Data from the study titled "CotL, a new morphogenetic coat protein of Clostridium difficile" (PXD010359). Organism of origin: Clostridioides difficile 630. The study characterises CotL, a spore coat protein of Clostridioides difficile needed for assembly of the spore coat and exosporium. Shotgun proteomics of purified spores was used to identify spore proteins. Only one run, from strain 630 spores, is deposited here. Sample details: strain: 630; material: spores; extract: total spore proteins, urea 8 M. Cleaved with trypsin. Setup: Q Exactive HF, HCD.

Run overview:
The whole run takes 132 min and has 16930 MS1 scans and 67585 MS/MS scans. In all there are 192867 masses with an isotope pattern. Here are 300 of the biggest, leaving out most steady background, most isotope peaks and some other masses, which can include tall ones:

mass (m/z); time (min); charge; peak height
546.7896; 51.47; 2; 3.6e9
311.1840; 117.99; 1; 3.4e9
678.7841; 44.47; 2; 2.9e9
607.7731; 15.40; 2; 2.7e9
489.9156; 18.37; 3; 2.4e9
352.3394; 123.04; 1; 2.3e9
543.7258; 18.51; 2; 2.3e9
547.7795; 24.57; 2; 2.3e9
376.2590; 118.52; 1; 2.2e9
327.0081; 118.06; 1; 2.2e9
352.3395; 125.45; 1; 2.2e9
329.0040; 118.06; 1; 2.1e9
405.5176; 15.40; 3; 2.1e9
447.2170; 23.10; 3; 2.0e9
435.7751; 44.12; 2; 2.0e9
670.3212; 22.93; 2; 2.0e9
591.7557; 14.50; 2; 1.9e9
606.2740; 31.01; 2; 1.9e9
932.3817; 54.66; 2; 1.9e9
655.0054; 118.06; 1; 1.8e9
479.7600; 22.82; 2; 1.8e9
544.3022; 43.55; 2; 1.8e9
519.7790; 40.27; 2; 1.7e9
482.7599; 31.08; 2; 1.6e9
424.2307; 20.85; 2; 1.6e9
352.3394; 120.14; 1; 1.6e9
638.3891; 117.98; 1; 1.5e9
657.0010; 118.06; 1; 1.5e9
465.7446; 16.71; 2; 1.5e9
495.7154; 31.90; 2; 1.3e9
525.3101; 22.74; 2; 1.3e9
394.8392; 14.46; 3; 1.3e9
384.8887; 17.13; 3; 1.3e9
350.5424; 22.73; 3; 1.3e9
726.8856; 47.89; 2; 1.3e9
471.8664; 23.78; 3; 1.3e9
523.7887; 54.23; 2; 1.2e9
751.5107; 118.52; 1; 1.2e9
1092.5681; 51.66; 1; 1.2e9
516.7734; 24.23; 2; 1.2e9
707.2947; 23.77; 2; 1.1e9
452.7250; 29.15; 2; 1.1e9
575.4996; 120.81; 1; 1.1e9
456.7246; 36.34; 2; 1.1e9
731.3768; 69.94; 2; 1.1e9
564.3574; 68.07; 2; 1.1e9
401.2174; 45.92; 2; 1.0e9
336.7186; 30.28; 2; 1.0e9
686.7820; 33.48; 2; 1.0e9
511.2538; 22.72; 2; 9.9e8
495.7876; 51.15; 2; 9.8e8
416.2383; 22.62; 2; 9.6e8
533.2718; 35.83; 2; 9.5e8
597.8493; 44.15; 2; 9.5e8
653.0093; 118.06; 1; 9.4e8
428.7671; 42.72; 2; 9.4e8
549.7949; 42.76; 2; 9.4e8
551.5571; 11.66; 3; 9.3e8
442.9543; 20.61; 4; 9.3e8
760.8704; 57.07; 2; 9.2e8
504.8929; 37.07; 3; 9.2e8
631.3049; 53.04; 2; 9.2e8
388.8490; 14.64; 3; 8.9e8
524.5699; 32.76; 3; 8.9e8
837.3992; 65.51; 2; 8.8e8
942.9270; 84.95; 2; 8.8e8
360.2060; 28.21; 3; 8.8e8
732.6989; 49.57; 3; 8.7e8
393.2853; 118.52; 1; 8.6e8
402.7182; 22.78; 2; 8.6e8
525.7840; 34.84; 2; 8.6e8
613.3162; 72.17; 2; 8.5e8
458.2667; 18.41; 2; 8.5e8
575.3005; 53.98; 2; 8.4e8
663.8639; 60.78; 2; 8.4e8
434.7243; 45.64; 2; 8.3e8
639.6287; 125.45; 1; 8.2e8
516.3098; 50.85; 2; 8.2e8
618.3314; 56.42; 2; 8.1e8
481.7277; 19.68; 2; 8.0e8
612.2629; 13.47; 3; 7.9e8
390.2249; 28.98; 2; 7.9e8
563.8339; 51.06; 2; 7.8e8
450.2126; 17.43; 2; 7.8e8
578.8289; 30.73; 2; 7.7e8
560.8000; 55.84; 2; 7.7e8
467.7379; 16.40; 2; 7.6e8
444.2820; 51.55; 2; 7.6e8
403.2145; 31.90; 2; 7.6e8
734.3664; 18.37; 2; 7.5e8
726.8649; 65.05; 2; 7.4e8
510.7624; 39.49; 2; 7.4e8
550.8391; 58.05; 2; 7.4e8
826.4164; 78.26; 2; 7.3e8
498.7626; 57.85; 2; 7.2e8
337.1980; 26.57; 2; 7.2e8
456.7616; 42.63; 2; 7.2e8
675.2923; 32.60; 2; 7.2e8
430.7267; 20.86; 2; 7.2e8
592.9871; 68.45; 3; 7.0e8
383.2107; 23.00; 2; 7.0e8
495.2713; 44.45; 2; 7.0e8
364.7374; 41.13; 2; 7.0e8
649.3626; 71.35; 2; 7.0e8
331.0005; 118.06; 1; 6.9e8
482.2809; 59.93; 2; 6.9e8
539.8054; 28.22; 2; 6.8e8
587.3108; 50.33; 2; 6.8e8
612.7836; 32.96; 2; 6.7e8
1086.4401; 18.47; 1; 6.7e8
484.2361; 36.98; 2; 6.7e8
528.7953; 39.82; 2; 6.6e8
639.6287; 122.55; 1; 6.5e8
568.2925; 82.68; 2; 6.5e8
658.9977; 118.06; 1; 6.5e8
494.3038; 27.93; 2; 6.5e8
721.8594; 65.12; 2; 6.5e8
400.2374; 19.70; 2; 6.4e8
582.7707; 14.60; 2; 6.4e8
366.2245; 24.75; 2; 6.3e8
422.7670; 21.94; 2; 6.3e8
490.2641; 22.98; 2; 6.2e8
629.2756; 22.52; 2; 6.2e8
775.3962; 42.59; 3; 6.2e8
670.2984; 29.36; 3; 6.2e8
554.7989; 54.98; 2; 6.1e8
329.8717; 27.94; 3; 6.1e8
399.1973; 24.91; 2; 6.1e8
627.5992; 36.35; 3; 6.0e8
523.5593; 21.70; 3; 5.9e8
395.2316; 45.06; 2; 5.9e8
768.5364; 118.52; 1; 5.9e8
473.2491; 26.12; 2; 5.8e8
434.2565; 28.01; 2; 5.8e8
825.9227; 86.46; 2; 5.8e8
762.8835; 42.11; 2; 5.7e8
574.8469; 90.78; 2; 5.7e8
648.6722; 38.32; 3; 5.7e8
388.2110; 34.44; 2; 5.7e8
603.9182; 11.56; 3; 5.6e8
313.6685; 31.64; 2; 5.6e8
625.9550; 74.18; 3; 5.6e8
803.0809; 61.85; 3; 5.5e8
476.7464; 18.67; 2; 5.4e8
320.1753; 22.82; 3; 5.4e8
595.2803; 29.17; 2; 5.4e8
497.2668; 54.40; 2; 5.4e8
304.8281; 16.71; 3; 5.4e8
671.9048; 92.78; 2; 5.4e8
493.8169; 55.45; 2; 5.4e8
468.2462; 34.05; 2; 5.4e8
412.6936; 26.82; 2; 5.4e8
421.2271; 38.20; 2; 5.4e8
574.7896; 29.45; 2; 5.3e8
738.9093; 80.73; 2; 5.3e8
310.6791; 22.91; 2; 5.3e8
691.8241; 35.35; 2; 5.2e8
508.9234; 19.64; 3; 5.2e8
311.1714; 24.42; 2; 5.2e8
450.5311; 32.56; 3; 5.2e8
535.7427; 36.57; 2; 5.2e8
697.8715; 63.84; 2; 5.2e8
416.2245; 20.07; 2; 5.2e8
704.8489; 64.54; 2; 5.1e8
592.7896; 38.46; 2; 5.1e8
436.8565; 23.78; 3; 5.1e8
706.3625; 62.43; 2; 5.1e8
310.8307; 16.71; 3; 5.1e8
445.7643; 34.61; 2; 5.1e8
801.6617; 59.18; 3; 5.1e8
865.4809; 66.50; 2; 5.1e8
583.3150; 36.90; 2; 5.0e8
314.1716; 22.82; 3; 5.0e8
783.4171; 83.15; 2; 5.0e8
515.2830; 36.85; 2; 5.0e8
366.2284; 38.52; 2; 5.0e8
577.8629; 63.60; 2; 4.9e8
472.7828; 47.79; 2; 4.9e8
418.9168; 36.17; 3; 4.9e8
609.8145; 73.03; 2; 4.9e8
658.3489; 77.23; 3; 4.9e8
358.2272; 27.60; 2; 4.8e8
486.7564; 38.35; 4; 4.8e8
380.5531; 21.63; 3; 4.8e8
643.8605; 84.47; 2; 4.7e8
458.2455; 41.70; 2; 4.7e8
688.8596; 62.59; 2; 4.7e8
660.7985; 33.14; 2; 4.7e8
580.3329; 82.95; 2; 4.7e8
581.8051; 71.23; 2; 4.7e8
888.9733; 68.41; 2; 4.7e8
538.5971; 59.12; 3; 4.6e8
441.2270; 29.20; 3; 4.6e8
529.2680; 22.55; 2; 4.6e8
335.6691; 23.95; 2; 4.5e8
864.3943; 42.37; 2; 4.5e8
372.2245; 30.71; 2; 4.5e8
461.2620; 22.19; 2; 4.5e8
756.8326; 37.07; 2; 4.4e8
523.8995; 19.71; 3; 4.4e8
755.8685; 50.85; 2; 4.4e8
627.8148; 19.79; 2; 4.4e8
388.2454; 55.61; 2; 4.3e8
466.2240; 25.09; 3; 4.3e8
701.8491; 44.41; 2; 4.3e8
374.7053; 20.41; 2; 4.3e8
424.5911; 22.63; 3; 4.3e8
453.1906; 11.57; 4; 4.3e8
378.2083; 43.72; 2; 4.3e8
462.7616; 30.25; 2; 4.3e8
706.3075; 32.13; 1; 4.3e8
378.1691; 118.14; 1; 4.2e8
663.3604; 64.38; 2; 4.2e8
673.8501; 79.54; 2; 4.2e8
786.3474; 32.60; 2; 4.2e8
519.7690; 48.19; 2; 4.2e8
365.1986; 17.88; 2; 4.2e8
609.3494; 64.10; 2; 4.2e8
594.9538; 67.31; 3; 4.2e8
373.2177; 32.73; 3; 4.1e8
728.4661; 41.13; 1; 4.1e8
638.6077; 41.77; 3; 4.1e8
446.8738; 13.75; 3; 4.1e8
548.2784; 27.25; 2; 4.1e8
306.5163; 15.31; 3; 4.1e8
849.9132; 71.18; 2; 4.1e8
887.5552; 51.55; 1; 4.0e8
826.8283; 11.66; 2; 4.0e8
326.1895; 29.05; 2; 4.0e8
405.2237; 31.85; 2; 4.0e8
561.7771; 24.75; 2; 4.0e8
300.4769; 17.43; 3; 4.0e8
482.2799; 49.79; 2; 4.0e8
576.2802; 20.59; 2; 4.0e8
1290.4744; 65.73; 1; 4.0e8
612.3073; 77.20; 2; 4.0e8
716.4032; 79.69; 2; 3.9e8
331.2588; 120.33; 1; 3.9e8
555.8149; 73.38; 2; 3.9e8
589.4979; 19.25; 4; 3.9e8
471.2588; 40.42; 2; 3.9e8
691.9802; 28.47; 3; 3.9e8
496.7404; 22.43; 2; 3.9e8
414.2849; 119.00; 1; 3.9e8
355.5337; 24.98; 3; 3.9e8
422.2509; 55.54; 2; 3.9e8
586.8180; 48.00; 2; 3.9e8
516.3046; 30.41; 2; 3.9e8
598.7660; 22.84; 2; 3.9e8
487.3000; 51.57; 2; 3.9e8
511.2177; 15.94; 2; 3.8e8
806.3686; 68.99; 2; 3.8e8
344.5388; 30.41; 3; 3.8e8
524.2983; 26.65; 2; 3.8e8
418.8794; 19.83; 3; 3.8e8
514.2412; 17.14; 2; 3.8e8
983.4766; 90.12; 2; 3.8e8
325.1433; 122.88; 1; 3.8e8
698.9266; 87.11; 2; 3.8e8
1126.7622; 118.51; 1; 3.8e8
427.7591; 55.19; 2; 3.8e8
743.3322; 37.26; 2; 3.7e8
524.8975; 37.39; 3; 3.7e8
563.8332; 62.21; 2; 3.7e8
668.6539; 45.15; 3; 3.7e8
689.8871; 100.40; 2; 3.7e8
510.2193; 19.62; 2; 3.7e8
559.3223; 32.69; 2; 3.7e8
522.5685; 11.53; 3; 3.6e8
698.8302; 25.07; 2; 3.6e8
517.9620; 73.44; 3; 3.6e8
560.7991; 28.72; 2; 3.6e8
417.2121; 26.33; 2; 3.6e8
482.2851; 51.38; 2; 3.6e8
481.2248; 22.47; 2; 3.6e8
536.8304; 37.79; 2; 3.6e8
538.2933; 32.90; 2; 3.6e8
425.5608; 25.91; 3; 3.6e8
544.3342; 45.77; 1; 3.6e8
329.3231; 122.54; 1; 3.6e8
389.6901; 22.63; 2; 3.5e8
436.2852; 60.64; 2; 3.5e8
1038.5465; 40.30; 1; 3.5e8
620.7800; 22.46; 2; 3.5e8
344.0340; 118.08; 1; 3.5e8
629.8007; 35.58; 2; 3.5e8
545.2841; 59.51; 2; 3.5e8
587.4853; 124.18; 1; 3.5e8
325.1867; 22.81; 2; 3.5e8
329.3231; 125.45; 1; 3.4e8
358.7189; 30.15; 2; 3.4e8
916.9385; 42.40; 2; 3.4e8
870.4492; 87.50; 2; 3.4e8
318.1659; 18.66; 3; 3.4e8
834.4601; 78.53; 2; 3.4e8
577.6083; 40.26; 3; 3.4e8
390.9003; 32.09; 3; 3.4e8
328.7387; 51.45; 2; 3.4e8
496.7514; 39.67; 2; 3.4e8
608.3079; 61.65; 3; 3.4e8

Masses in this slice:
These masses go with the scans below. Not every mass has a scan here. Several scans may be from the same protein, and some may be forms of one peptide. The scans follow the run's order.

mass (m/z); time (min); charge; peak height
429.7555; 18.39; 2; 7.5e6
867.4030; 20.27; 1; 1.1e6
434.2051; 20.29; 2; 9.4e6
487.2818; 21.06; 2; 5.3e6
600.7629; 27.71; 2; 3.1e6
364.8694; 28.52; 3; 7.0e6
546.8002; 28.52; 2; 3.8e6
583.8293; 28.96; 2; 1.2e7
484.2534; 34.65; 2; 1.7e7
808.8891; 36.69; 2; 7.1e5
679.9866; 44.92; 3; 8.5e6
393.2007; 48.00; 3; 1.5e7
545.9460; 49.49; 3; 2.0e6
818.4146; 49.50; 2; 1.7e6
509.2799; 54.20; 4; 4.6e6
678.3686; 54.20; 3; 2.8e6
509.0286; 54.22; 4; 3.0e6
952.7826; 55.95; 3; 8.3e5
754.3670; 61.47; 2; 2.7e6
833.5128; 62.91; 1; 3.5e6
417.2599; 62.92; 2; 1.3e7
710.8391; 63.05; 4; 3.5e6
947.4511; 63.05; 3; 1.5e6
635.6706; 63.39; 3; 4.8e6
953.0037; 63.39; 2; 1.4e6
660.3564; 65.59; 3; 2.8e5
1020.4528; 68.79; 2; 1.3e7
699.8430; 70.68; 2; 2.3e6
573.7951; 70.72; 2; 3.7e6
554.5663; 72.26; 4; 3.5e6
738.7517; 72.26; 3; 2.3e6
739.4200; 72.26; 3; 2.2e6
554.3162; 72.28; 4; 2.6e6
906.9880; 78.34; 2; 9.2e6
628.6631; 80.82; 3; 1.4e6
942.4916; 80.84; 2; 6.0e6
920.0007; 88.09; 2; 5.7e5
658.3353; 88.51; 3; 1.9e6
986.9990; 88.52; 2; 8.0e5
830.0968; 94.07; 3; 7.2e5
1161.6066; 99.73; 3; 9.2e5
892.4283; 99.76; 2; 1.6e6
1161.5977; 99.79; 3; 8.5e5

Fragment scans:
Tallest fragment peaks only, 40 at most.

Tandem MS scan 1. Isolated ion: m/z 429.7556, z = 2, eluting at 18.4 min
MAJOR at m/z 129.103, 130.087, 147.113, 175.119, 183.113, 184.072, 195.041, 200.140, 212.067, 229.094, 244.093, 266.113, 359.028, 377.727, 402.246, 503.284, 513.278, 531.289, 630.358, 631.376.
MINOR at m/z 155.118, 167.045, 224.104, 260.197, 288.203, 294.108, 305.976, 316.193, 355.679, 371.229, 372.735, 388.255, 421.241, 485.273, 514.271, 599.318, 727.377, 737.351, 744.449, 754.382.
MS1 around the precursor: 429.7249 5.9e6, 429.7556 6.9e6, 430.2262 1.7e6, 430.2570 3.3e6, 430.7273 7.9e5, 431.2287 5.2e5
ID: NLKDQLK 99%
Explained peaks: y1-H2O 129.103, y1-NH3 130.087, y1 147.113, a2 200.140, y2 260.197, y5 2+ 316.193, y3-NH3 371.229, y6 2+ 372.735, y3 388.255, precursor-NH3 2+ 421.241, y4-H2O 485.273, y4 503.284, b5 599.318, y5 631.376

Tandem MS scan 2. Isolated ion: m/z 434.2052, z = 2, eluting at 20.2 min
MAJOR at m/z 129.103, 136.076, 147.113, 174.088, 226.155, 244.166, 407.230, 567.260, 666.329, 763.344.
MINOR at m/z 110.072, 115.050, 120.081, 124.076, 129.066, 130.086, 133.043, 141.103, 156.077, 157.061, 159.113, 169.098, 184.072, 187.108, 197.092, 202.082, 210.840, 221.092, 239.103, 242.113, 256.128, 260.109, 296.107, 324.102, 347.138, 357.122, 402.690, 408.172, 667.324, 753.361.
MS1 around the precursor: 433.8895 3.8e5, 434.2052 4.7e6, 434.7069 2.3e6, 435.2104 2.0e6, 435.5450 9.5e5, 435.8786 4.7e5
ID: NSVC[+57.0215]YPK 99%
Explained peaks: y1-H2O 129.103, y1-NH3 130.086, C(cam) immonium 133.043, Y immonium 136.076, y1 147.113, internal SV-CO 159.113, internal SV-H2O 169.098, a2 174.088, b2-H2O 184.072, internal SV 187.108, b2 202.082, y2-H2O 226.155, y2 244.166, internal VC[+57.0215] 260.109, internal C[+57.0215]Y-CO 296.107, internal C[+57.0215]Y 324.102, internal SVC[+57.0215] 347.138, y3 407.230, y4 567.260, y5 666.329, y6 753.361

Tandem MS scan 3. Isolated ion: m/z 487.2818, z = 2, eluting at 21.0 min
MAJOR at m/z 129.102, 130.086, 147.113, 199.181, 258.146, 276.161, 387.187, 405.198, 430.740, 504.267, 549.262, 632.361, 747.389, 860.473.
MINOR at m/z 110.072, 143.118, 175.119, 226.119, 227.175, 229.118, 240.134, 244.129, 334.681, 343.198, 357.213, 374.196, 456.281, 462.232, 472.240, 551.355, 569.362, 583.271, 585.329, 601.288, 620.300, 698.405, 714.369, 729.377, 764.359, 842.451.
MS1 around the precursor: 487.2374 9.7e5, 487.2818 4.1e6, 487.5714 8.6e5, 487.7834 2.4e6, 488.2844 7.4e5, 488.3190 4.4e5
ID: ILDKVEEK 99%
Explained peaks: y1-H2O 129.102, y1-NH3 130.086, y1 147.113, a2 199.181, b2 227.175, internal LD 229.118, internal DK 244.129, y2-H2O 258.146, internal DKV 343.198, internal LDK 357.213, y6 2+ 374.196, y3-H2O 387.187, y3 405.198, y7 2+ 430.740, internal LDKV 456.281, internal DKVE 472.240, y4 504.267, b5-H2O 551.355, b5 569.362, y5 632.361, b6 698.405, y6-H2O 729.377, y6 747.389, y7 860.473

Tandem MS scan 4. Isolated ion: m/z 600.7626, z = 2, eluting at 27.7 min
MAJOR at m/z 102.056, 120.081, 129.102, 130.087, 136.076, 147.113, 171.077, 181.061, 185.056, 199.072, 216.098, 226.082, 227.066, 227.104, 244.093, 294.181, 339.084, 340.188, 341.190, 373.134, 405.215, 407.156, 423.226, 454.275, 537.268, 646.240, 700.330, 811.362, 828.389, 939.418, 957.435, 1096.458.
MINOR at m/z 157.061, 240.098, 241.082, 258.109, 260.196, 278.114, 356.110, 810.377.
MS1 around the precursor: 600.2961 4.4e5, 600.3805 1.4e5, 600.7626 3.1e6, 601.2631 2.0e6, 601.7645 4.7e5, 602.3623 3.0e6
ID: NEEQYNEFK 99%
Explained peaks: E immonium 102.056, F immonium 120.081, y1-H2O 129.102, y1-NH3 130.087, Y immonium 136.076, y1 147.113, a2 216.098, b2-H2O 226.082, b2-NH3 227.066, internal EQ-H2O 240.098, b2 244.093, internal EQ 258.109, internal YN 278.114, y2 294.181, b3-NH3 356.110, b3 373.134, y3-H2O 405.215, internal YNE 407.156, y3 423.226, y4 537.268, b5-H2O 646.240, y5 700.330, y6-H2O 810.377, y6-NH3 811.362, y6 828.389, y7-H2O 939.418, y7 957.435

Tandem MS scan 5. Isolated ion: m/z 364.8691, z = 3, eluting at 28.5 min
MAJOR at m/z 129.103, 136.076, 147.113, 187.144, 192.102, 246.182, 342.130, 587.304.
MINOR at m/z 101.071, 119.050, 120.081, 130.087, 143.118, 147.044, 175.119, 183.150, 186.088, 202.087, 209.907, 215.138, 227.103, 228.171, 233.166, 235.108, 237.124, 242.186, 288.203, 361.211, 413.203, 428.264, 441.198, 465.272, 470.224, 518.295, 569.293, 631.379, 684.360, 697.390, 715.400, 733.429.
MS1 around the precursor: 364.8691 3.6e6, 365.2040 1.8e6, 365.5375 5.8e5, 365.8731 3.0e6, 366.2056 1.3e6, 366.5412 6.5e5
ID: YTIKPEDVK 99%
Explained peaks: y1-H2O 129.103, y1-NH3 130.087, Y immonium 136.076, y1 147.113, internal TI-CO 187.144, internal TI 215.138, internal PE 227.103, y2-H2O 228.171, a2 237.124, internal IK 242.186, y2 246.182, internal PED 342.130, y3 361.211, internal PEDV 441.198, y8 2+ 465.272, internal KPED 470.224, y5-H2O 569.293, y5 587.304, y6-H2O 697.390, y6 715.400

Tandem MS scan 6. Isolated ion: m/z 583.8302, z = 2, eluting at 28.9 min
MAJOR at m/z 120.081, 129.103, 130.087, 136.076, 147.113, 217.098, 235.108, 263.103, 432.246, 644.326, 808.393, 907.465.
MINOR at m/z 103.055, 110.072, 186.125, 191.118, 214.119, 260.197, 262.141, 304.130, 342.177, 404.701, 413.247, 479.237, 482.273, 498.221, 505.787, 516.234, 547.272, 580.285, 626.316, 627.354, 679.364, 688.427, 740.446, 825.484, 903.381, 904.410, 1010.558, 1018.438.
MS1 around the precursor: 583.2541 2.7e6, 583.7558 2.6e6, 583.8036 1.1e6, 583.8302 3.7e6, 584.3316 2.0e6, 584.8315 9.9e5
ID: RGYSSKILDK 75%
Explained peaks: y1-H2O 129.103, y1-NH3 130.087, Y immonium 136.076, y1 147.113, y2 262.141, y9 2+ 505.787, b6 679.364, y9 1010.558

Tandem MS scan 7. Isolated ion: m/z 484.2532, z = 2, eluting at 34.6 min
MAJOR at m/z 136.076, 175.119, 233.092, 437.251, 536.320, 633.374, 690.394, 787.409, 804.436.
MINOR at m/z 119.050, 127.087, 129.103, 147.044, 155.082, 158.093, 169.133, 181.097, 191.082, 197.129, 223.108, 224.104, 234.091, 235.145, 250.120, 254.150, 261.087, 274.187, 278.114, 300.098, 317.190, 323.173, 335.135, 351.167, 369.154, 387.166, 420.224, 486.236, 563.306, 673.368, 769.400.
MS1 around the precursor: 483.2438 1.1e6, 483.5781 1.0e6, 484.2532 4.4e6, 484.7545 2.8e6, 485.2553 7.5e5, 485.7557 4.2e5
ID: YNGPVYVR 99%
Explained peaks: internal GP-CO 127.087, Y immonium 136.076, internal GP 155.082, y1-NH3 158.093, internal PV-CO 169.133, y1 175.119, internal PV 197.129, a2 250.120, internal GPV 254.150, b2-NH3 261.087, y2 274.187, b2 278.114, y5 2+ 317.190, b3 335.135, y3-NH3 420.224, y3 437.251, y4 536.320, y5 633.374, y6-NH3 673.368, y6 690.394, y7-NH3 787.409, y7 804.436

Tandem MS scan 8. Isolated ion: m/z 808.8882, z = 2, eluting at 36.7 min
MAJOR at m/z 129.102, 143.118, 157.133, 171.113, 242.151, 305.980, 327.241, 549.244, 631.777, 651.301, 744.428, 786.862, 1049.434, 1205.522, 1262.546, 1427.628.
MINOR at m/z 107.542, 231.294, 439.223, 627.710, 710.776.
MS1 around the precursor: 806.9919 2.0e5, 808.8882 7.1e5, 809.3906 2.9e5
ID: VAAIGGVC[+57.0215]THPDYEK 99%
Explained peaks: y1-H2O 129.102, a2 143.118, b2 171.113, b3 242.151, y3 439.223, y11 2+ 631.777, y5 651.301, y8 1049.434, y10 1205.522, y11 1262.546

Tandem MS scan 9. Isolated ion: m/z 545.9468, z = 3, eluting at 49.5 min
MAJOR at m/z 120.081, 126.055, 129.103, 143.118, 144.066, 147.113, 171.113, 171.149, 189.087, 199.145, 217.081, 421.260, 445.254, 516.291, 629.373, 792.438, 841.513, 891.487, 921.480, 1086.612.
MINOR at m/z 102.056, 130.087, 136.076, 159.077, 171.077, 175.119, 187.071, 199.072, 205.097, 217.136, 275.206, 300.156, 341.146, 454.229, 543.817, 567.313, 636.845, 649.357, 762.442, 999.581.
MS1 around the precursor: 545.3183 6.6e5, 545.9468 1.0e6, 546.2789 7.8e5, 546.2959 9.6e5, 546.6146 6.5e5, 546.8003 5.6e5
ID: DTFGESGTPNELLKK 99%
Explained peaks: E immonium 102.056, F immonium 120.081, y1-H2O 129.103, y1-NH3 130.087, y1 147.113, a2 189.087, b2-H2O 199.072, b2 217.081, y2 275.206, internal PNE 341.146, y7 2+ 421.260, internal PNEL 454.229, y10 2+ 543.817, internal PNELL 567.313, y12 2+ 636.845, y7 841.513, y9 999.581, y10 1086.612

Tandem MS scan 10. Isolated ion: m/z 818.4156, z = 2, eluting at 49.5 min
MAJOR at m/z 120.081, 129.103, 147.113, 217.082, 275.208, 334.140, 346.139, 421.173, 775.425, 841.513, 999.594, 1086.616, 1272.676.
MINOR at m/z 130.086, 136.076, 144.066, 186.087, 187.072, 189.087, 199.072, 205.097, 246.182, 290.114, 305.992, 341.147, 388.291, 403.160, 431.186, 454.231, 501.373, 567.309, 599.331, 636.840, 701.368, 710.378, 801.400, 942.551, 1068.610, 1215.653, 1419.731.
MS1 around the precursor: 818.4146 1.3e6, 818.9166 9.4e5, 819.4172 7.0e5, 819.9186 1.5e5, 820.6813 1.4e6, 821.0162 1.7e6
Same neutral mass as scan 9, in a different charge state and at about the same time. The peaks in common include that scan's b2, y1, y2, y7, y9, y10 and y12 2+.
ID: DTFGESGTPNELLKK 99%
Explained peaks: F immonium 120.081, y1-H2O 129.103, y1-NH3 130.086, y1 147.113, internal GE 187.072, a2 189.087, b2-H2O 199.072, internal FG 205.097, b2 217.082, y2 275.208, internal FGE 334.140, internal PNE 341.147, b3-H2O 346.139, y3 388.291, b4-H2O 403.160, b4 421.173, internal PNEL 454.231, y4 501.373, internal PNELL 567.309, y11-H2O 2+ 599.331, y12 2+ 636.840, y13-H2O 2+ 701.368, y13 2+ 710.378, y7 841.513, y8 942.551, y9 999.594, y10-H2O 1068.610, y10 1086.616, y11 1215.653, y12 1272.676, y13 1419.731

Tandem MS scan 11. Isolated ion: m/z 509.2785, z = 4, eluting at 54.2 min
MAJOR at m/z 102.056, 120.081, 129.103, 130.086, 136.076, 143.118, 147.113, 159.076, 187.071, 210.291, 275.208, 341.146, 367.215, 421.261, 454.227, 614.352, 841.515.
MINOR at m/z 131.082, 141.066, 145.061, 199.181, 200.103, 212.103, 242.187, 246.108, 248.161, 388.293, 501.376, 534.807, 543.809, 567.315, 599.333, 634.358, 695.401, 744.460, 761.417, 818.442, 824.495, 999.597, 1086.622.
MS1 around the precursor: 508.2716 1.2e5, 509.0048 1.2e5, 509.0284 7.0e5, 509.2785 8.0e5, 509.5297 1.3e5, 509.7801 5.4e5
ID: VGIKDTFGESGTPNELLKK selected as M+1 99%
Explained peaks: E immonium 102.056, F immonium 120.081, a2 129.103, y1-NH3 130.086, internal GT-CO 131.082, internal GT-H2O 141.066, internal SG 145.061, y1 147.113, internal GT 159.076, internal GE 187.071, internal PN 212.103, a3 242.187, internal SGT 246.108, y2 275.208, internal PNE 341.146, y3 388.293, y7 2+ 421.261, internal PNEL 454.227, y4 501.376, y10-H2O 2+ 534.807, y10 2+ 543.809, internal PNELL 567.315, y11-H2O 2+ 599.333, b6 614.352, y6 744.460, b7 761.417, b8 818.442, y7-NH3 824.495, y7 841.515, y10 1086.622

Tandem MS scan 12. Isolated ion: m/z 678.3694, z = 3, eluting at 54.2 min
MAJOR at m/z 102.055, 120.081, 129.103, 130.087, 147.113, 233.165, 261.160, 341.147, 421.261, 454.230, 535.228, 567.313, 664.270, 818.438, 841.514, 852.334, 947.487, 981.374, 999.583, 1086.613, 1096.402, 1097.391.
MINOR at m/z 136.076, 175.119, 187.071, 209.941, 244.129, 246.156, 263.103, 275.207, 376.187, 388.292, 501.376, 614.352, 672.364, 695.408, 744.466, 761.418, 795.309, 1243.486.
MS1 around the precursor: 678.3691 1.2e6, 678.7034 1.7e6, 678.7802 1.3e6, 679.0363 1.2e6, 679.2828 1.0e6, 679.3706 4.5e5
Compared with scan 9, the neutral mass is about 397.27 Da heavier. Recurring here: scan 9's y1, y2, y7, y7 2+, y9 and y10. Shifted by that mass: that scan's b2 to 614.352 (b6 here).
ID: VGIKDTFGESGTPNELLKK 99%
Explained peaks: E immonium 102.055, F immonium 120.081, a2 129.103, y1-NH3 130.087, y1 147.113, internal GE 187.071, internal KD 244.129, y2 275.207, internal PNE 341.147, y3 388.292, y7 2+ 421.261, internal PNEL 454.230, y4 501.376, internal PNELL 567.313, b6 614.352, precursor-H2O 3+ 672.364, internal PNELLK 695.408, y6 744.466, b7 761.418, b8 818.438, y7 841.514, b9 947.487, y9 999.583, y10 1086.613

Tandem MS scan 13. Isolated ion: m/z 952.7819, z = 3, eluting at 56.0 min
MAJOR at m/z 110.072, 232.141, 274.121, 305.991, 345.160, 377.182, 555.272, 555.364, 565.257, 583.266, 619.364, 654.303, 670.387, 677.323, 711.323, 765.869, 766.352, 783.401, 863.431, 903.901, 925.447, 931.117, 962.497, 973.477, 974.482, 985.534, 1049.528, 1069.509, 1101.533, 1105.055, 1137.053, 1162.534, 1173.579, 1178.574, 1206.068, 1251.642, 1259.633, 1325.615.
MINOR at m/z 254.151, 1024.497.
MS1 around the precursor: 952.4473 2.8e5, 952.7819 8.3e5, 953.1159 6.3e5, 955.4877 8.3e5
ID: IC[+57.0215]ATHAGLTVGEDGASHESVEDIAIM[+15.9949]R selected as M+1 90%
Explained peaks: H immonium 110.072, b2 274.121, b3 345.160, a5 555.272, y5-CH4SO 555.364, b5-H2O 565.257, b5 583.266, y5 619.364, b6 654.303, y6-CH4SO 670.387, b7 711.323, y14 2+ 765.869, y7 863.431, b18 2+ 903.901, b9 925.447, precursor-CH4SO 3+ 931.117, y8 962.497, y9-CH4SO 985.534, y9 1049.528, y21 2+ 1101.533, y22 2+ 1137.053, y10 1178.574, b13 1325.615

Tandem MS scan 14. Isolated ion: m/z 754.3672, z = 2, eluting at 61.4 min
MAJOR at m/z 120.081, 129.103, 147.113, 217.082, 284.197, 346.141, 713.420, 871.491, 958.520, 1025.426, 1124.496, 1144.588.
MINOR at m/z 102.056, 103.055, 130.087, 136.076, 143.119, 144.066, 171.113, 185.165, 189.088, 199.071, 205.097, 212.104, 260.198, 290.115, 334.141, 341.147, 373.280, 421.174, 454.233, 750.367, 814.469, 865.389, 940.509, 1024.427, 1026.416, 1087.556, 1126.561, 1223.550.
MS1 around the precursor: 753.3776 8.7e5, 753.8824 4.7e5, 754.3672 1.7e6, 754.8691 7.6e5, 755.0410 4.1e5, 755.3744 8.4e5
Compared with scan 10, this peptide measures about 128.10 Da lighter. Shared peaks include scan 10's b2, b4 and y1. Shifted by that mass: scan 10's y3 to 260.198 (y2 here), y4 to 373.280 (y3 here), y7 to 713.420 (y6 here), y8 to 814.469 (y7 here), y9 to 871.491 (y8 here).
ID: DTFGESGTPNELLK 99%
Explained peaks: E immonium 102.056, F immonium 120.081, y1-H2O 129.103, y1-NH3 130.087, y1 147.113, a2 189.088, b2-H2O 199.071, internal FG 205.097, internal PN 212.104, b2 217.082, y2 260.198, internal FGE 334.141, internal PNE 341.147, b3-H2O 346.141, y3 373.280, b4 421.174, internal PNEL 454.233, y6 713.420, y7 814.469, y8 871.491, y9-H2O 940.509, y9 958.520, y10 1087.556, y11 1144.588

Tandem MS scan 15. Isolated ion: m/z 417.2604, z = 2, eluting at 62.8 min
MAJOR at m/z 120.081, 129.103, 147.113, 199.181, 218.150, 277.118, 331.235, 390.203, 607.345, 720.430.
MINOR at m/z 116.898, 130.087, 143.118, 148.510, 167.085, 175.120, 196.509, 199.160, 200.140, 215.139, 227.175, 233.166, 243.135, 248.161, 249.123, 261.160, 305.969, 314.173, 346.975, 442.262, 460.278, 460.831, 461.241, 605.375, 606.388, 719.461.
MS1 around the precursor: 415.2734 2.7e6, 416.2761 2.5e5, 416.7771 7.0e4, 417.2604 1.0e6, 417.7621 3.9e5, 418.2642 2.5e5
ID: IIFEIAK 99%
Explained peaks: F immonium 120.081, y1-H2O 129.103, y1-NH3 130.087, y1 147.113, a2 199.181, y2-H2O 200.140, internal EI-CO 215.139, y2 218.150, b2 227.175, internal IF-CO 233.166, internal EI 243.135, internal FE-CO 249.123, internal IF 261.160, internal FE 277.118, internal EIA 314.173, y3 331.235, internal IFE 390.203, y4-H2O 442.262, y4 460.278, internal FEIA 461.241, y5 607.345, y6 720.430

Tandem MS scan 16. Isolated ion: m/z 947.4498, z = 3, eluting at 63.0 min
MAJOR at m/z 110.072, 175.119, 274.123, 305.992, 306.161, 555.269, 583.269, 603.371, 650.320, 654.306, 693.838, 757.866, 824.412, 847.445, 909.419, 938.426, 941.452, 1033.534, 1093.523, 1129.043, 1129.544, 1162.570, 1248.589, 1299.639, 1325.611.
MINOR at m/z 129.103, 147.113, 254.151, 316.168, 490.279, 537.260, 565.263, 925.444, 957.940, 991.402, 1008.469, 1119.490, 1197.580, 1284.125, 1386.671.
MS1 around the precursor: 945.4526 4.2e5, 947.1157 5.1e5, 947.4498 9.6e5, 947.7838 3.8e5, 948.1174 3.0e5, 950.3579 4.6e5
ID: IC[+57.0215]ATHAGLTVGEDGASHESVEDIAIMR selected as M+1 99%
Explained peaks: H immonium 110.072, y1 175.119, b2 274.123, y2 306.161, internal AIM 316.168, y4 490.279, a5 555.269, b5-H2O 565.263, b5 583.269, y5 603.371, y11 2+ 650.320, b6 654.306, y12 2+ 693.838, y14 2+ 757.866, b8 824.412, y7 847.445, y26 3+ 909.419, b9 925.444, b19-H2O 2+ 938.426, precursor-NH3 3+ 941.452, y18 2+ 957.940, y19 2+ 1008.469, y9 1033.534, y21 2+ 1093.523, y22 2+ 1129.043, y22 2+ 13C 1129.544, y10 1162.570, y23 2+ 1197.580, y11 1299.639, b13 1325.611, y12 1386.671

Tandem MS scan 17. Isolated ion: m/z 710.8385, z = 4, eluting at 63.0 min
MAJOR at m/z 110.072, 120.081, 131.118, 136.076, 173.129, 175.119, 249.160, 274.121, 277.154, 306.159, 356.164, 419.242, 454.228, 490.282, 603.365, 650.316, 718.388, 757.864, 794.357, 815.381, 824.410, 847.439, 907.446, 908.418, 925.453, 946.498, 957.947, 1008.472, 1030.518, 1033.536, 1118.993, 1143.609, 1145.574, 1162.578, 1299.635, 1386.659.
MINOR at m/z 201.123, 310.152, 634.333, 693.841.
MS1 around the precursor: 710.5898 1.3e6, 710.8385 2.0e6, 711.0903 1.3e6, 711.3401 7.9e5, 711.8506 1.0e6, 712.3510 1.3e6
ID: IC[+57.0215]ATHAGLTVGEDGASHESVEDIAIMR selected as M+1 99%
Explained peaks: H immonium 110.072, internal TV-CO 173.129, y1 175.119, internal TV 201.123, b2 274.121, y2 306.159, internal ATH 310.152, b7 2+ 356.164, y3 419.242, b9-H2O 2+ 454.228, y4 490.282, y5 603.365, y11 2+ 650.316, y12 2+ 693.841, y6 718.388, y14 2+ 757.864, y15 2+ 815.381, b8 824.410, y7 847.439, b9-H2O 907.446, y17 2+ 908.418, b9 925.453, y8 946.498, y18 2+ 957.947, y19 2+ 1008.472, y9 1033.536, b22 2+ 1118.993, y10 1162.578, y11 1299.635, y12 1386.659

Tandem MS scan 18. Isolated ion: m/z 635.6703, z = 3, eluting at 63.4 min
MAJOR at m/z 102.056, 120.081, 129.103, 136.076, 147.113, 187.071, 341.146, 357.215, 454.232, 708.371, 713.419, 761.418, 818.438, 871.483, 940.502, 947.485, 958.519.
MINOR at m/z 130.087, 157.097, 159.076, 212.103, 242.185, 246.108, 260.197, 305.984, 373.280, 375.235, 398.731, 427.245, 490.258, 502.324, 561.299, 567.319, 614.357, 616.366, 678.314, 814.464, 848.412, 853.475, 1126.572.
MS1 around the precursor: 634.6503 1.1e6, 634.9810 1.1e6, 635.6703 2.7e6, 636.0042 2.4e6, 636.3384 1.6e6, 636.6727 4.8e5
Against scan 12, this peptide measures about 128.10 Da lighter. The peaks in common include scan 12's b6, b7, b8, b9 and y1. Moved by the same mass, divided by the ion's charge: that scan's y3 to 260.197 (y2 here), y4 to 373.280 (y3 here), y6 to 616.366 (y5 here), y7 to 713.419 (y6 here), y7 2+ to 357.215 (y6 2+ here).
ID: VGIKDTFGESGTPNELLK 99%
Explained peaks: E immonium 102.056, F immonium 120.081, a2 129.103, y1-NH3 130.087, y1 147.113, b2 157.097, internal GT 159.076, internal GE 187.071, internal PN 212.103, a3 242.185, internal SGT 246.108, y2 260.197, internal PNE 341.146, y6 2+ 357.215, y3 373.280, y7-H2O 2+ 398.731, y8-H2O 2+ 427.245, internal PNEL 454.232, y4 502.324, b6 614.357, y5 616.366, y6 713.419, b7 761.418, y7 814.464, b8 818.438, y8-H2O 853.475, y8 871.483, y9-H2O 940.502, b9 947.485, y9 958.519, y11-H2O 1126.572

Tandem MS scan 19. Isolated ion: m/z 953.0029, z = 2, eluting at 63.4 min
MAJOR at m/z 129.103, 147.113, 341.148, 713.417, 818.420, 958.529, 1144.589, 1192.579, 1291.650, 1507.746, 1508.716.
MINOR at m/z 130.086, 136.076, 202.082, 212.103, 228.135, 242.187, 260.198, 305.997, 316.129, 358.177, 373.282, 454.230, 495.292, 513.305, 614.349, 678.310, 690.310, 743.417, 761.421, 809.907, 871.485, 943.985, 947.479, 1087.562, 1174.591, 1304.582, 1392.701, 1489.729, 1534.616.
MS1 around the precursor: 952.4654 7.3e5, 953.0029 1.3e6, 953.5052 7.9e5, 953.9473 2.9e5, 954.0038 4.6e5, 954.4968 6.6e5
Same neutral mass as scan 18, in a different charge state and at about the same time. Recurring here: that scan's b7, b9, y1, y2, y3, y6, y8 and y9.
ID: VGIKDTFGESGTPNELLK 99%
Explained peaks: a2 129.103, y1-NH3 130.086, y1 147.113, internal PN 212.103, a3 242.187, y2 260.198, internal PNE 341.148, y3 373.282, internal PNEL 454.230, b5-H2O 495.292, b5 513.305, b6 614.349, y6 713.417, b7-H2O 743.417, b7 761.421, y15-NH3 2+ 809.907, y15 2+ 818.420, y8 871.485, precursor-H2O 2+ 943.985, b9 947.479, y9 958.529, y10 1087.562, y11 1144.589, b12-H2O 1174.591, b12 1192.579, y12 1291.650, y13 1392.701, y14-H2O 1489.729, y14 1507.746

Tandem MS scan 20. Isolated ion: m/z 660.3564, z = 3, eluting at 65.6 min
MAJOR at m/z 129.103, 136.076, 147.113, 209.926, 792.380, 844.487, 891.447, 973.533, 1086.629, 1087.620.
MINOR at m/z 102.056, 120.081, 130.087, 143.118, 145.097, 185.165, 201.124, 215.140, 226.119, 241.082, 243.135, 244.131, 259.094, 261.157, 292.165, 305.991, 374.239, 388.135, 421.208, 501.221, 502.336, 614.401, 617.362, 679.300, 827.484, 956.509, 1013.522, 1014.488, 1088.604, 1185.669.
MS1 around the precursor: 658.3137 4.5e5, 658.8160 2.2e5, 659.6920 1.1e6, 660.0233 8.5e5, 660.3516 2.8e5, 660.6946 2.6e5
ID: YKEEELVIENLDKLNK selected as M+2 99%
Explained peaks: E immonium 102.056, y1-H2O 129.103, y1-NH3 130.087, Y immonium 136.076, y1 147.113, internal EL-CO 215.140, internal EE-H2O 241.082, internal EL 243.135, y2-NH3 244.131, internal EE 259.094, y2 261.157, b2 292.165, y3 374.239, internal EEE 388.135, b3 421.208, internal EEEL 501.221, y4 502.336, y5 617.362, b5 679.300, b6 792.380, y7 844.487, b7 891.447, y8-NH3 956.509, y8 973.533, y9 1086.629, y10 1185.669

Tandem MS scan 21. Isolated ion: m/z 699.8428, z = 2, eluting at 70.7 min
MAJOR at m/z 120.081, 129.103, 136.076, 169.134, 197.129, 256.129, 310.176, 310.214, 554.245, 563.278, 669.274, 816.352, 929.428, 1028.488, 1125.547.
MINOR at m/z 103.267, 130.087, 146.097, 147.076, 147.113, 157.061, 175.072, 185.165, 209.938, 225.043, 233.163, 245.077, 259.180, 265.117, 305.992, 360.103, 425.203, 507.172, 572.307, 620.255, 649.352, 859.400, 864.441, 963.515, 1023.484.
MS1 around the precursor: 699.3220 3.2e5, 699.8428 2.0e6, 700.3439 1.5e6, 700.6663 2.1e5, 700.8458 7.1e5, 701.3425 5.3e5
ID: SSVPVLFDEDYK 99%
Explained peaks: F immonium 120.081, y1-H2O 129.103, y1-NH3 130.087, Y immonium 136.076, a2 147.076, y1 147.113, b2-H2O 157.061, internal VP-CO 169.134, b2 175.072, internal VP 197.129, internal DE 245.077, b3-H2O 256.129, y2 310.176, internal PVL 310.214, internal DED 360.103, y3 425.203, internal FDED 507.172, y4 554.245, y9 2+ 563.278, internal PVLFD 572.307, y5 669.274, y7 929.428, y8 1028.488, y9 1125.547

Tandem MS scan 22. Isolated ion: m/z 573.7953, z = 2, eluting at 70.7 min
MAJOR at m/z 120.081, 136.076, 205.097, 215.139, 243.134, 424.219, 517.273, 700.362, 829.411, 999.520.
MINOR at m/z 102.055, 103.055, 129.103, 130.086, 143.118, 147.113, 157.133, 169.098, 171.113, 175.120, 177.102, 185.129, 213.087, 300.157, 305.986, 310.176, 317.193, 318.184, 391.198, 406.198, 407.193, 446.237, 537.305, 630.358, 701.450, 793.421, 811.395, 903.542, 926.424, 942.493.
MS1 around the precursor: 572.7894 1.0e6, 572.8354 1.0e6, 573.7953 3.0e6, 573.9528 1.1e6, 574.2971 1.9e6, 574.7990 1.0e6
ID: FGLEYLNYK 99%
Explained peaks: E immonium 102.055, F immonium 120.081, y1-H2O 129.103, y1-NH3 130.086, Y immonium 136.076, internal GL-CO 143.118, y1 147.113, internal GL 171.113, a2 177.102, b2 205.097, internal LE-CO 215.139, internal LE 243.134, internal GLE 300.157, y2 310.176, b3 318.184, internal YLN 391.198, internal LEY 406.198, y3-NH3 407.193, y3 424.219, y4 537.305, y5 700.362, y6-H2O 811.395, y6 829.411, y7 942.493, y8 999.520

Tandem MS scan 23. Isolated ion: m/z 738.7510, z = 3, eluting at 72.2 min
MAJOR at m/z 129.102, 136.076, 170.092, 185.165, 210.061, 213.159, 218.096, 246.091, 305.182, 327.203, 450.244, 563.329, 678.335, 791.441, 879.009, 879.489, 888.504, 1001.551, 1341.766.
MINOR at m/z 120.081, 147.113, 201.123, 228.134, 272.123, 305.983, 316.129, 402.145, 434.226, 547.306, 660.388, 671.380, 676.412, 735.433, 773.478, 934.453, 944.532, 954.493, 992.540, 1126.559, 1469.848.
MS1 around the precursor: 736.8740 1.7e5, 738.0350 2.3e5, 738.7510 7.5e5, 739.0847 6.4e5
ID: VINMSSIKPIDKDLILESAK 99%
Explained peaks: y1-H2O 129.102, y1 147.113, a2 185.165, y2-NH3 201.123, b2 213.159, internal NM-CO 218.096, internal IN 228.134, internal NM 246.091, y3 305.182, b3 327.203, y4 434.226, y5 547.306, y6 660.388, y12 2+ 671.380, y13 2+ 735.433, y7 773.478, y16 2+ 879.009, y8 888.504, y17 2+ 944.532, y18-H2O 2+ 992.540, y18 2+ 1001.551, y12 1341.766, y13 1469.848

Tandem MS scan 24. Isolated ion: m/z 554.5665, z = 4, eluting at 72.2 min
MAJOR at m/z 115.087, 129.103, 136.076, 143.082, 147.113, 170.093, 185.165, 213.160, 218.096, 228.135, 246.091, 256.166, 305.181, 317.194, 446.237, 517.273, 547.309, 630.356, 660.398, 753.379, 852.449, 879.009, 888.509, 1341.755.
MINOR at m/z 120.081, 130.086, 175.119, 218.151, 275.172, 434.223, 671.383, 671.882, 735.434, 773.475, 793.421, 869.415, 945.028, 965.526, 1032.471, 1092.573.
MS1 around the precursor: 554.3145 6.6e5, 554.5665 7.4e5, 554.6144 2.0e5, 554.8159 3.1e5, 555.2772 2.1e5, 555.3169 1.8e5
ID: VINMSSIKPIDKDLILESAK selected as M+1 98%
Explained peaks: y1-H2O 129.103, y1-NH3 130.086, y1 147.113, a2 185.165, b2 213.160, y2 218.151, y3 305.181, y4 434.223, y5 547.309, y6 660.398, y12 2+ 671.383, y12 2+ 13C 671.882, y13 2+ 735.434, y7 773.475, y16 2+ 879.009, y8 888.509, y12 1341.755

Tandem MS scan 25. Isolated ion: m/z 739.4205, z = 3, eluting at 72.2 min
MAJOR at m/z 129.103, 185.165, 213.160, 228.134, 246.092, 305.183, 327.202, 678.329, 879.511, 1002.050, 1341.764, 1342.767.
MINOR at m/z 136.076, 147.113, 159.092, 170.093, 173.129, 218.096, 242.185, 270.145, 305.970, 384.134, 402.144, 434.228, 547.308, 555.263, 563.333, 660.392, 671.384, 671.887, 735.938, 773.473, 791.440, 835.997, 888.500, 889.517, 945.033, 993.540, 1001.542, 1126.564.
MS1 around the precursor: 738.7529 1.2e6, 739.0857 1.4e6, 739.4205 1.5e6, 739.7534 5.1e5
ID: VINMSSIKPIDKDLILESAK selected as M+2 99%
Explained peaks: y1-H2O 129.103, y1 147.113, a2 185.165, b2 213.160, internal NM-CO 218.096, internal IN 228.134, internal IK 242.185, internal NM 246.092, y3 305.183, b3 327.202, y4 434.228, y5 547.308, y6 660.392, y12 2+ 671.384, y12 2+ 13C 671.887, y7 773.473, y8 888.500, y18 2+ 1001.542, y18 2+ 13C 1002.050, y12 1341.764, y12 13C 1342.767

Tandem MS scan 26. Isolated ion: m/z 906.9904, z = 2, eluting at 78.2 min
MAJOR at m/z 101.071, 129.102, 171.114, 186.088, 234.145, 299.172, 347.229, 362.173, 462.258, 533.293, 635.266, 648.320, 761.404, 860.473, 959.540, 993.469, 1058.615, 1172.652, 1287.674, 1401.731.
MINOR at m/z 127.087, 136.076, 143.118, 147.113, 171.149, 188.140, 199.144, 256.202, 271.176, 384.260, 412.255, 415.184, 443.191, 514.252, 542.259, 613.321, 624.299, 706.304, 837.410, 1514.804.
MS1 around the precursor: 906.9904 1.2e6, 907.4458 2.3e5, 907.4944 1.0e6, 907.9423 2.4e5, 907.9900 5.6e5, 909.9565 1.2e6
ID: LGQINDNVVVLDADLSK 99%
Explained peaks: Q immonium 101.071, y1-H2O 129.102, a2 143.118, y1 147.113, b2 171.114, internal VV-CO 171.149, internal GQ 186.088, internal VV 199.144, y2 234.145, a3 271.176, b3 299.172, y3 347.229, a4 384.260, b4 412.255, internal LDAD 415.184, internal NDNV 443.191, y4 462.258, y5 533.293, b6-NH3 624.299, y6 648.320, y7 761.404, b8-NH3 837.410, y8 860.473, y9 959.540, y10 1058.615, y11 1172.652, y12 1287.674, y13 1401.731, y14 1514.804

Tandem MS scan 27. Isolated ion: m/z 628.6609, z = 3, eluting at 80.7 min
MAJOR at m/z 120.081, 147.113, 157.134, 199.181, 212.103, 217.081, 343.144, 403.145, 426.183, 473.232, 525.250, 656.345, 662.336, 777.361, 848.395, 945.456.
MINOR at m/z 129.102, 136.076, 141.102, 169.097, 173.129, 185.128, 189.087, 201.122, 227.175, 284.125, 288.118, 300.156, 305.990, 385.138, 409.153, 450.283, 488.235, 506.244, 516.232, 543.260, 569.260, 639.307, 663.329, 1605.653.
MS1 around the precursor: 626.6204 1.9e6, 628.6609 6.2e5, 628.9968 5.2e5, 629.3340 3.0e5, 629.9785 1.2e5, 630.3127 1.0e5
ID: AIPNMTVLVPADGVETEK 90%
Explained peaks: y1-H2O 129.102, internal PA-CO 141.102, y1 147.113, a2 157.134, internal PA 169.097, internal TV-CO 173.129, b2 185.128, internal TV 201.122, internal PN 212.103, internal PAD 284.125, internal PNM 343.144, y9 2+ 473.232, y4-H2O 488.235, y4 506.244, internal PNMTV 543.260, internal PADGVE 569.260, internal PNMTVL 656.345, y6 662.336, y7 777.361, y8 848.395, y9 945.456

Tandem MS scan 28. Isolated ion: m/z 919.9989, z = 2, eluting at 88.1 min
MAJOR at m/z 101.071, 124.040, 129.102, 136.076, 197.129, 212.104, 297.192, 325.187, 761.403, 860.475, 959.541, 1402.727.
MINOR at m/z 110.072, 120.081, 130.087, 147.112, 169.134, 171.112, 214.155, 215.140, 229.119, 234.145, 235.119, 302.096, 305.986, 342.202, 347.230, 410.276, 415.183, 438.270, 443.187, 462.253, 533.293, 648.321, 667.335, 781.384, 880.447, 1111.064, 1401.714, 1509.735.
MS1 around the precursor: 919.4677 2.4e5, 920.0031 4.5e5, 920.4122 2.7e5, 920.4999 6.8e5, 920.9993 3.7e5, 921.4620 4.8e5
Relative to scan 26, the neutral mass is about 26.02 Da heavier. The peaks in common include scan 26's y3, y4, y5, y6, y7, y8, y9 and y13. Moved by the same mass: scan 26's b2 to 197.129, b3 to 325.187, b4 to 438.270.
ID: [+26.0157]-LGQINDNVVVLDADLSK 90%
Explained peaks: Q immonium 101.071, y1-H2O 129.102, y1-NH3 130.087, y1 147.112, a2 169.134, b2 197.129, internal LD 229.119, y2 234.145, a3 297.192, internal DAD 302.096, b3 325.187, y3 347.230, a4 410.276, internal LDAD 415.183, b4 438.270, internal NDNV 443.187, y4 462.253, y5 533.293, y6 648.321, b6 667.335, y7 761.403, b7 781.384, y8 860.475, b8 880.447, y9 959.541, y13 1401.714, y13 13C 1402.727

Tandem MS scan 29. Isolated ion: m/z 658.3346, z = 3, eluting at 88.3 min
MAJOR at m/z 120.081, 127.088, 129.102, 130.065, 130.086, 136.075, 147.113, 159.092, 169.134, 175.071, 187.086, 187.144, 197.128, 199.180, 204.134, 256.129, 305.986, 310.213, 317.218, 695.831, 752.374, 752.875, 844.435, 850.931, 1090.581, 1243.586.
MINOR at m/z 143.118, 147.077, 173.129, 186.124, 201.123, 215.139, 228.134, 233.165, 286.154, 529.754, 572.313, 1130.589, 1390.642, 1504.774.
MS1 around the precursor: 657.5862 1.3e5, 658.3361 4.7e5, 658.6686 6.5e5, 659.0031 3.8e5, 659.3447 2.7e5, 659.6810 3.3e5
Compared with scan 21, the neutral mass is about 574.31 Da heavier. Recurring here: that scan's b2 and y1. Moved by the same mass: that scan's y5 to 1243.586 (y10 here).
ID: SSVPVLFDEDYKFEIGK 90%
Explained peaks: F immonium 120.081, y1-H2O 129.102, y1-NH3 130.086, Y immonium 136.075, a2 147.077, y1 147.113, b2 175.071, y2-H2O 186.124, y2 204.134, b3-H2O 256.129, internal PVL 310.213, y3 317.218, y11 2+ 695.831, y12 2+ 752.374, y12 2+ 13C 752.875, y10 1243.586, y11 1390.642

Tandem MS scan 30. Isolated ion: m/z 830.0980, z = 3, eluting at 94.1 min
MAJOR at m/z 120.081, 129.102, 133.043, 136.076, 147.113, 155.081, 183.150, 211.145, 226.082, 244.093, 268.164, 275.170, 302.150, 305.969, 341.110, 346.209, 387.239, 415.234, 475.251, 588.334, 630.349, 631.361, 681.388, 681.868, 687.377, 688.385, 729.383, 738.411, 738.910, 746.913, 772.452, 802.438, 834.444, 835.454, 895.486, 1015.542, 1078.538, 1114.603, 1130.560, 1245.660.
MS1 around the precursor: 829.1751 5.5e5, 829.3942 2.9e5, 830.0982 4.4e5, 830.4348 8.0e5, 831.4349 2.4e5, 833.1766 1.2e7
ID: EGKDVSIIAC[+57.0215]GIMVNEALLAQEK 90%
Explained peaks: y1-H2O 129.102, C(cam) immonium 133.043, y1 147.113, y4 475.251, y5 588.334, b7 729.383, y7 772.452, b9-H2O 895.486, y9 1015.542, y20-H2O 2+ 1078.538, y10 1114.603, b11 1130.560, y11 1245.660

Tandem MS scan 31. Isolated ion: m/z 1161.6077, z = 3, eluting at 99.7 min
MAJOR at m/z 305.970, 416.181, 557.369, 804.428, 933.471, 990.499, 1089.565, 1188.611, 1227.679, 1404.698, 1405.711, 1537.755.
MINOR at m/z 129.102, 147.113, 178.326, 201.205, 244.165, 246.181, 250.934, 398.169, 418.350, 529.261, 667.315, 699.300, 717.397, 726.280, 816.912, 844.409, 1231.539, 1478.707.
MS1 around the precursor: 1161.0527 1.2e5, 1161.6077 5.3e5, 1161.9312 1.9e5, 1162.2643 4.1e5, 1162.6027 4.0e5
ID: ETNAIVTVEEHSIIGGLGSAVSEVVGESC[+57.0215]PTIVK selected as M+1 90%
Explained peaks: y1-H2O 129.102, y1 147.113, y2 246.181, b4-H2O 398.169, b4 416.181, b5 529.261, y5 557.369, y6 717.397, y7 804.428, b16-H2O 2+ 816.912, y8 933.471, y9 990.499, y10 1089.565, y13 1404.698, b13-H2O 1405.711

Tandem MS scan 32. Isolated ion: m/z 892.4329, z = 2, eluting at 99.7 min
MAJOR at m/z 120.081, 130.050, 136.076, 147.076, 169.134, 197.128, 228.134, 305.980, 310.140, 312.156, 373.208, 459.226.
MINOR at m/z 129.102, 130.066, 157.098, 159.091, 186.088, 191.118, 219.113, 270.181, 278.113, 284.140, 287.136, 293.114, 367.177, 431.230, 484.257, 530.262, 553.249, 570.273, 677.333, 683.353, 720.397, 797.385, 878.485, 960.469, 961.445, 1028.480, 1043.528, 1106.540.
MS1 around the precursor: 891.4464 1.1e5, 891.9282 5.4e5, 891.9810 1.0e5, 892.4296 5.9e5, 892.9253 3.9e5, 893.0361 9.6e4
ID: AFPVDFPWTANLNYQ selected as M+1 80%
Explained peaks: F immonium 120.081, y1-NH3 130.050, Y immonium 136.076, y1 147.076, W immonium 159.091, internal PV-CO 169.134, internal AN 186.088, a2 191.118, internal PV 197.128, b2 219.113, internal NL 228.134, internal NY 278.113, internal PW 284.140, internal TAN 287.136, y2-NH3 293.114, y2 310.140, internal PVD 312.156, internal FPVD 459.226, b5 530.262, b6 677.333, internal PWTANL 683.353, b8 960.469, y9 1106.540

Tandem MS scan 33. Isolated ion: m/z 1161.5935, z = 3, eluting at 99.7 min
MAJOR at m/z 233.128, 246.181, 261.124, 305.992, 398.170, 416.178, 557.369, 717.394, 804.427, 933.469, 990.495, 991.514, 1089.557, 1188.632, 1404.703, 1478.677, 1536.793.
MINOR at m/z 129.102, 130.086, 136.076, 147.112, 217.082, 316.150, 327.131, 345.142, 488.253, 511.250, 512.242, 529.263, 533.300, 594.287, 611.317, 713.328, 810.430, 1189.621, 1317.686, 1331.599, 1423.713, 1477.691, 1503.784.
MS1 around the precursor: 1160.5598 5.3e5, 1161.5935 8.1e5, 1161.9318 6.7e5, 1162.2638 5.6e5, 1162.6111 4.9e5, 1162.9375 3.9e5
ID: ETNAIVTVEEHSIIGGLGSAVSEVVGESC[+57.0215]PTIVK selected as M+1 99%
Explained peaks: y1-H2O 129.102, y1-NH3 130.086, y1 147.112, internal SE 217.082, y2 246.181, internal VSE 316.150, b3-H2O 327.131, b3 345.142, b4-H2O 398.170, b4 416.178, b5-H2O 511.250, b5-NH3 512.242, b5 529.263, y5 557.369, y6 717.394, y7 804.427, b8-H2O 810.430, y8 933.469, y9 990.495, y10 1089.557, y11 1188.632, y24-H2O 2+ 1189.621, y12 1317.686, y13 1404.703, b13 1423.713, y14 1503.784, b14 1536.793

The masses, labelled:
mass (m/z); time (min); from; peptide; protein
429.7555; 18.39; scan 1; NLKDQLK; Acetyltransferase (Q186T8)
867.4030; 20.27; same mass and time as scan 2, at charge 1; NSVC[+57.0215]YPK; tkt2
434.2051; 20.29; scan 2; NSVC[+57.0215]YPK; tkt2
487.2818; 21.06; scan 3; ILDKVEEK; Acetyltransferase (Q186T8)
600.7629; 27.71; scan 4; NEEQYNEFK; Acetyltransferase (Q186T8)
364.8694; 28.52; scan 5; YTIKPEDVK; Acetyltransferase (Q186T8)
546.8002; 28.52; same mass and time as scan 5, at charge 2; YTIKPEDVK; Acetyltransferase (Q186T8)
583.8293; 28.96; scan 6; RGYSSKILDK (uncertain); Acetyltransferase (Q186T8), if the peptide is right
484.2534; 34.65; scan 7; YNGPVYVR; tkt2
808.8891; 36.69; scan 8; VAAIGGVC[+57.0215]THPDYEK; Acetyltransferase (Q186T8)
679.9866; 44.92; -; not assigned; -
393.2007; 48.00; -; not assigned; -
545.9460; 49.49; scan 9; DTFGESGTPNELLKK; tkt2
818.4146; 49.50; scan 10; DTFGESGTPNELLKK; tkt2
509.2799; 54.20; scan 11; VGIKDTFGESGTPNELLKK selected as M+1; tkt2
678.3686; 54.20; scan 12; VGIKDTFGESGTPNELLKK; tkt2
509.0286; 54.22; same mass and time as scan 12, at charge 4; VGIKDTFGESGTPNELLKK; tkt2
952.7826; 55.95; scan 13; IC[+57.0215]ATHAGLTVGEDGASHESVEDIAIM[+15.9949]R selected as M+1; tkt2
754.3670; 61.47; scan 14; DTFGESGTPNELLK; tkt2
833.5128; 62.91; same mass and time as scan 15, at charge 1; IIFEIAK; tkt2
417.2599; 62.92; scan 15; IIFEIAK; tkt2
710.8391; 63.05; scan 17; IC[+57.0215]ATHAGLTVGEDGASHESVEDIAIMR selected as M+1; tkt2
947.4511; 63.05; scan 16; IC[+57.0215]ATHAGLTVGEDGASHESVEDIAIMR selected as M+1; tkt2
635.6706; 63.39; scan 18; VGIKDTFGESGTPNELLK; tkt2
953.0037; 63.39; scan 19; VGIKDTFGESGTPNELLK; tkt2
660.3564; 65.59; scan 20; YKEEELVIENLDKLNK selected as M+2; Acetyltransferase (Q186T8)
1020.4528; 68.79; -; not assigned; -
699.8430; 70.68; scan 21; SSVPVLFDEDYK; tkt2
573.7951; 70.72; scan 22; FGLEYLNYK; Acetyltransferase (Q186T8)
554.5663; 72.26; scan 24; VINMSSIKPIDKDLILESAK selected as M+1; tkt2
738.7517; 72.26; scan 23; VINMSSIKPIDKDLILESAK; tkt2
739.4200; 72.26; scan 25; VINMSSIKPIDKDLILESAK selected as M+2; tkt2
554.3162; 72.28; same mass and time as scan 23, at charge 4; VINMSSIKPIDKDLILESAK; tkt2
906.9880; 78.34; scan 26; LGQINDNVVVLDADLSK; tkt2
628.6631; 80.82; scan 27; AIPNMTVLVPADGVETEK; tkt2
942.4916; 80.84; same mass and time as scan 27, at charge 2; AIPNMTVLVPADGVETEK; tkt2
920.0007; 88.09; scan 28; [+26.0157]-LGQINDNVVVLDADLSK; tkt2
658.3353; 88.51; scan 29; SSVPVLFDEDYKFEIGK; tkt2
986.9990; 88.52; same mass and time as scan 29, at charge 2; SSVPVLFDEDYKFEIGK; tkt2
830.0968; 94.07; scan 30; EGKDVSIIAC[+57.0215]GIMVNEALLAQEK; tkt2
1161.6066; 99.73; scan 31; ETNAIVTVEEHSIIGGLGSAVSEVVGESC[+57.0215]PTIVK selected as M+1; tkt2
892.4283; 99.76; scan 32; AFPVDFPWTANLNYQ selected as M+1 (uncertain); Acetyltransferase (Q186T8), if the peptide is right
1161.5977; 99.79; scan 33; ETNAIVTVEEHSIIGGLGSAVSEVVGESC[+57.0215]PTIVK selected as M+1; tkt2

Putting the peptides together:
- Scans 1, 3, 4, 5, 8, 20 and 22: 7 peptides of Acetyltransferase (CD630_17310, Q186T8). These scans cover residues 79-93, 100-107, 139-147, 254-262, 267-273, 328-343 and 349-357 of its 383 residues. Scans 6 and 32 may belong here too.
- Scans 2, 7, 9, 10, 11, 12, 13, 14, 15, 16, 17, 18, 19, 21, 23, 24, 25, 26, 27, 28, 29, 30, 31 and 33: 15 peptides of Transketolase, pyridine binding subunit (tkt2, Q180V8). These scans cover residues 17-33, 91-97, 102-161, 165-181, 187-209, 219-272 and 274-292 of its 313 residues.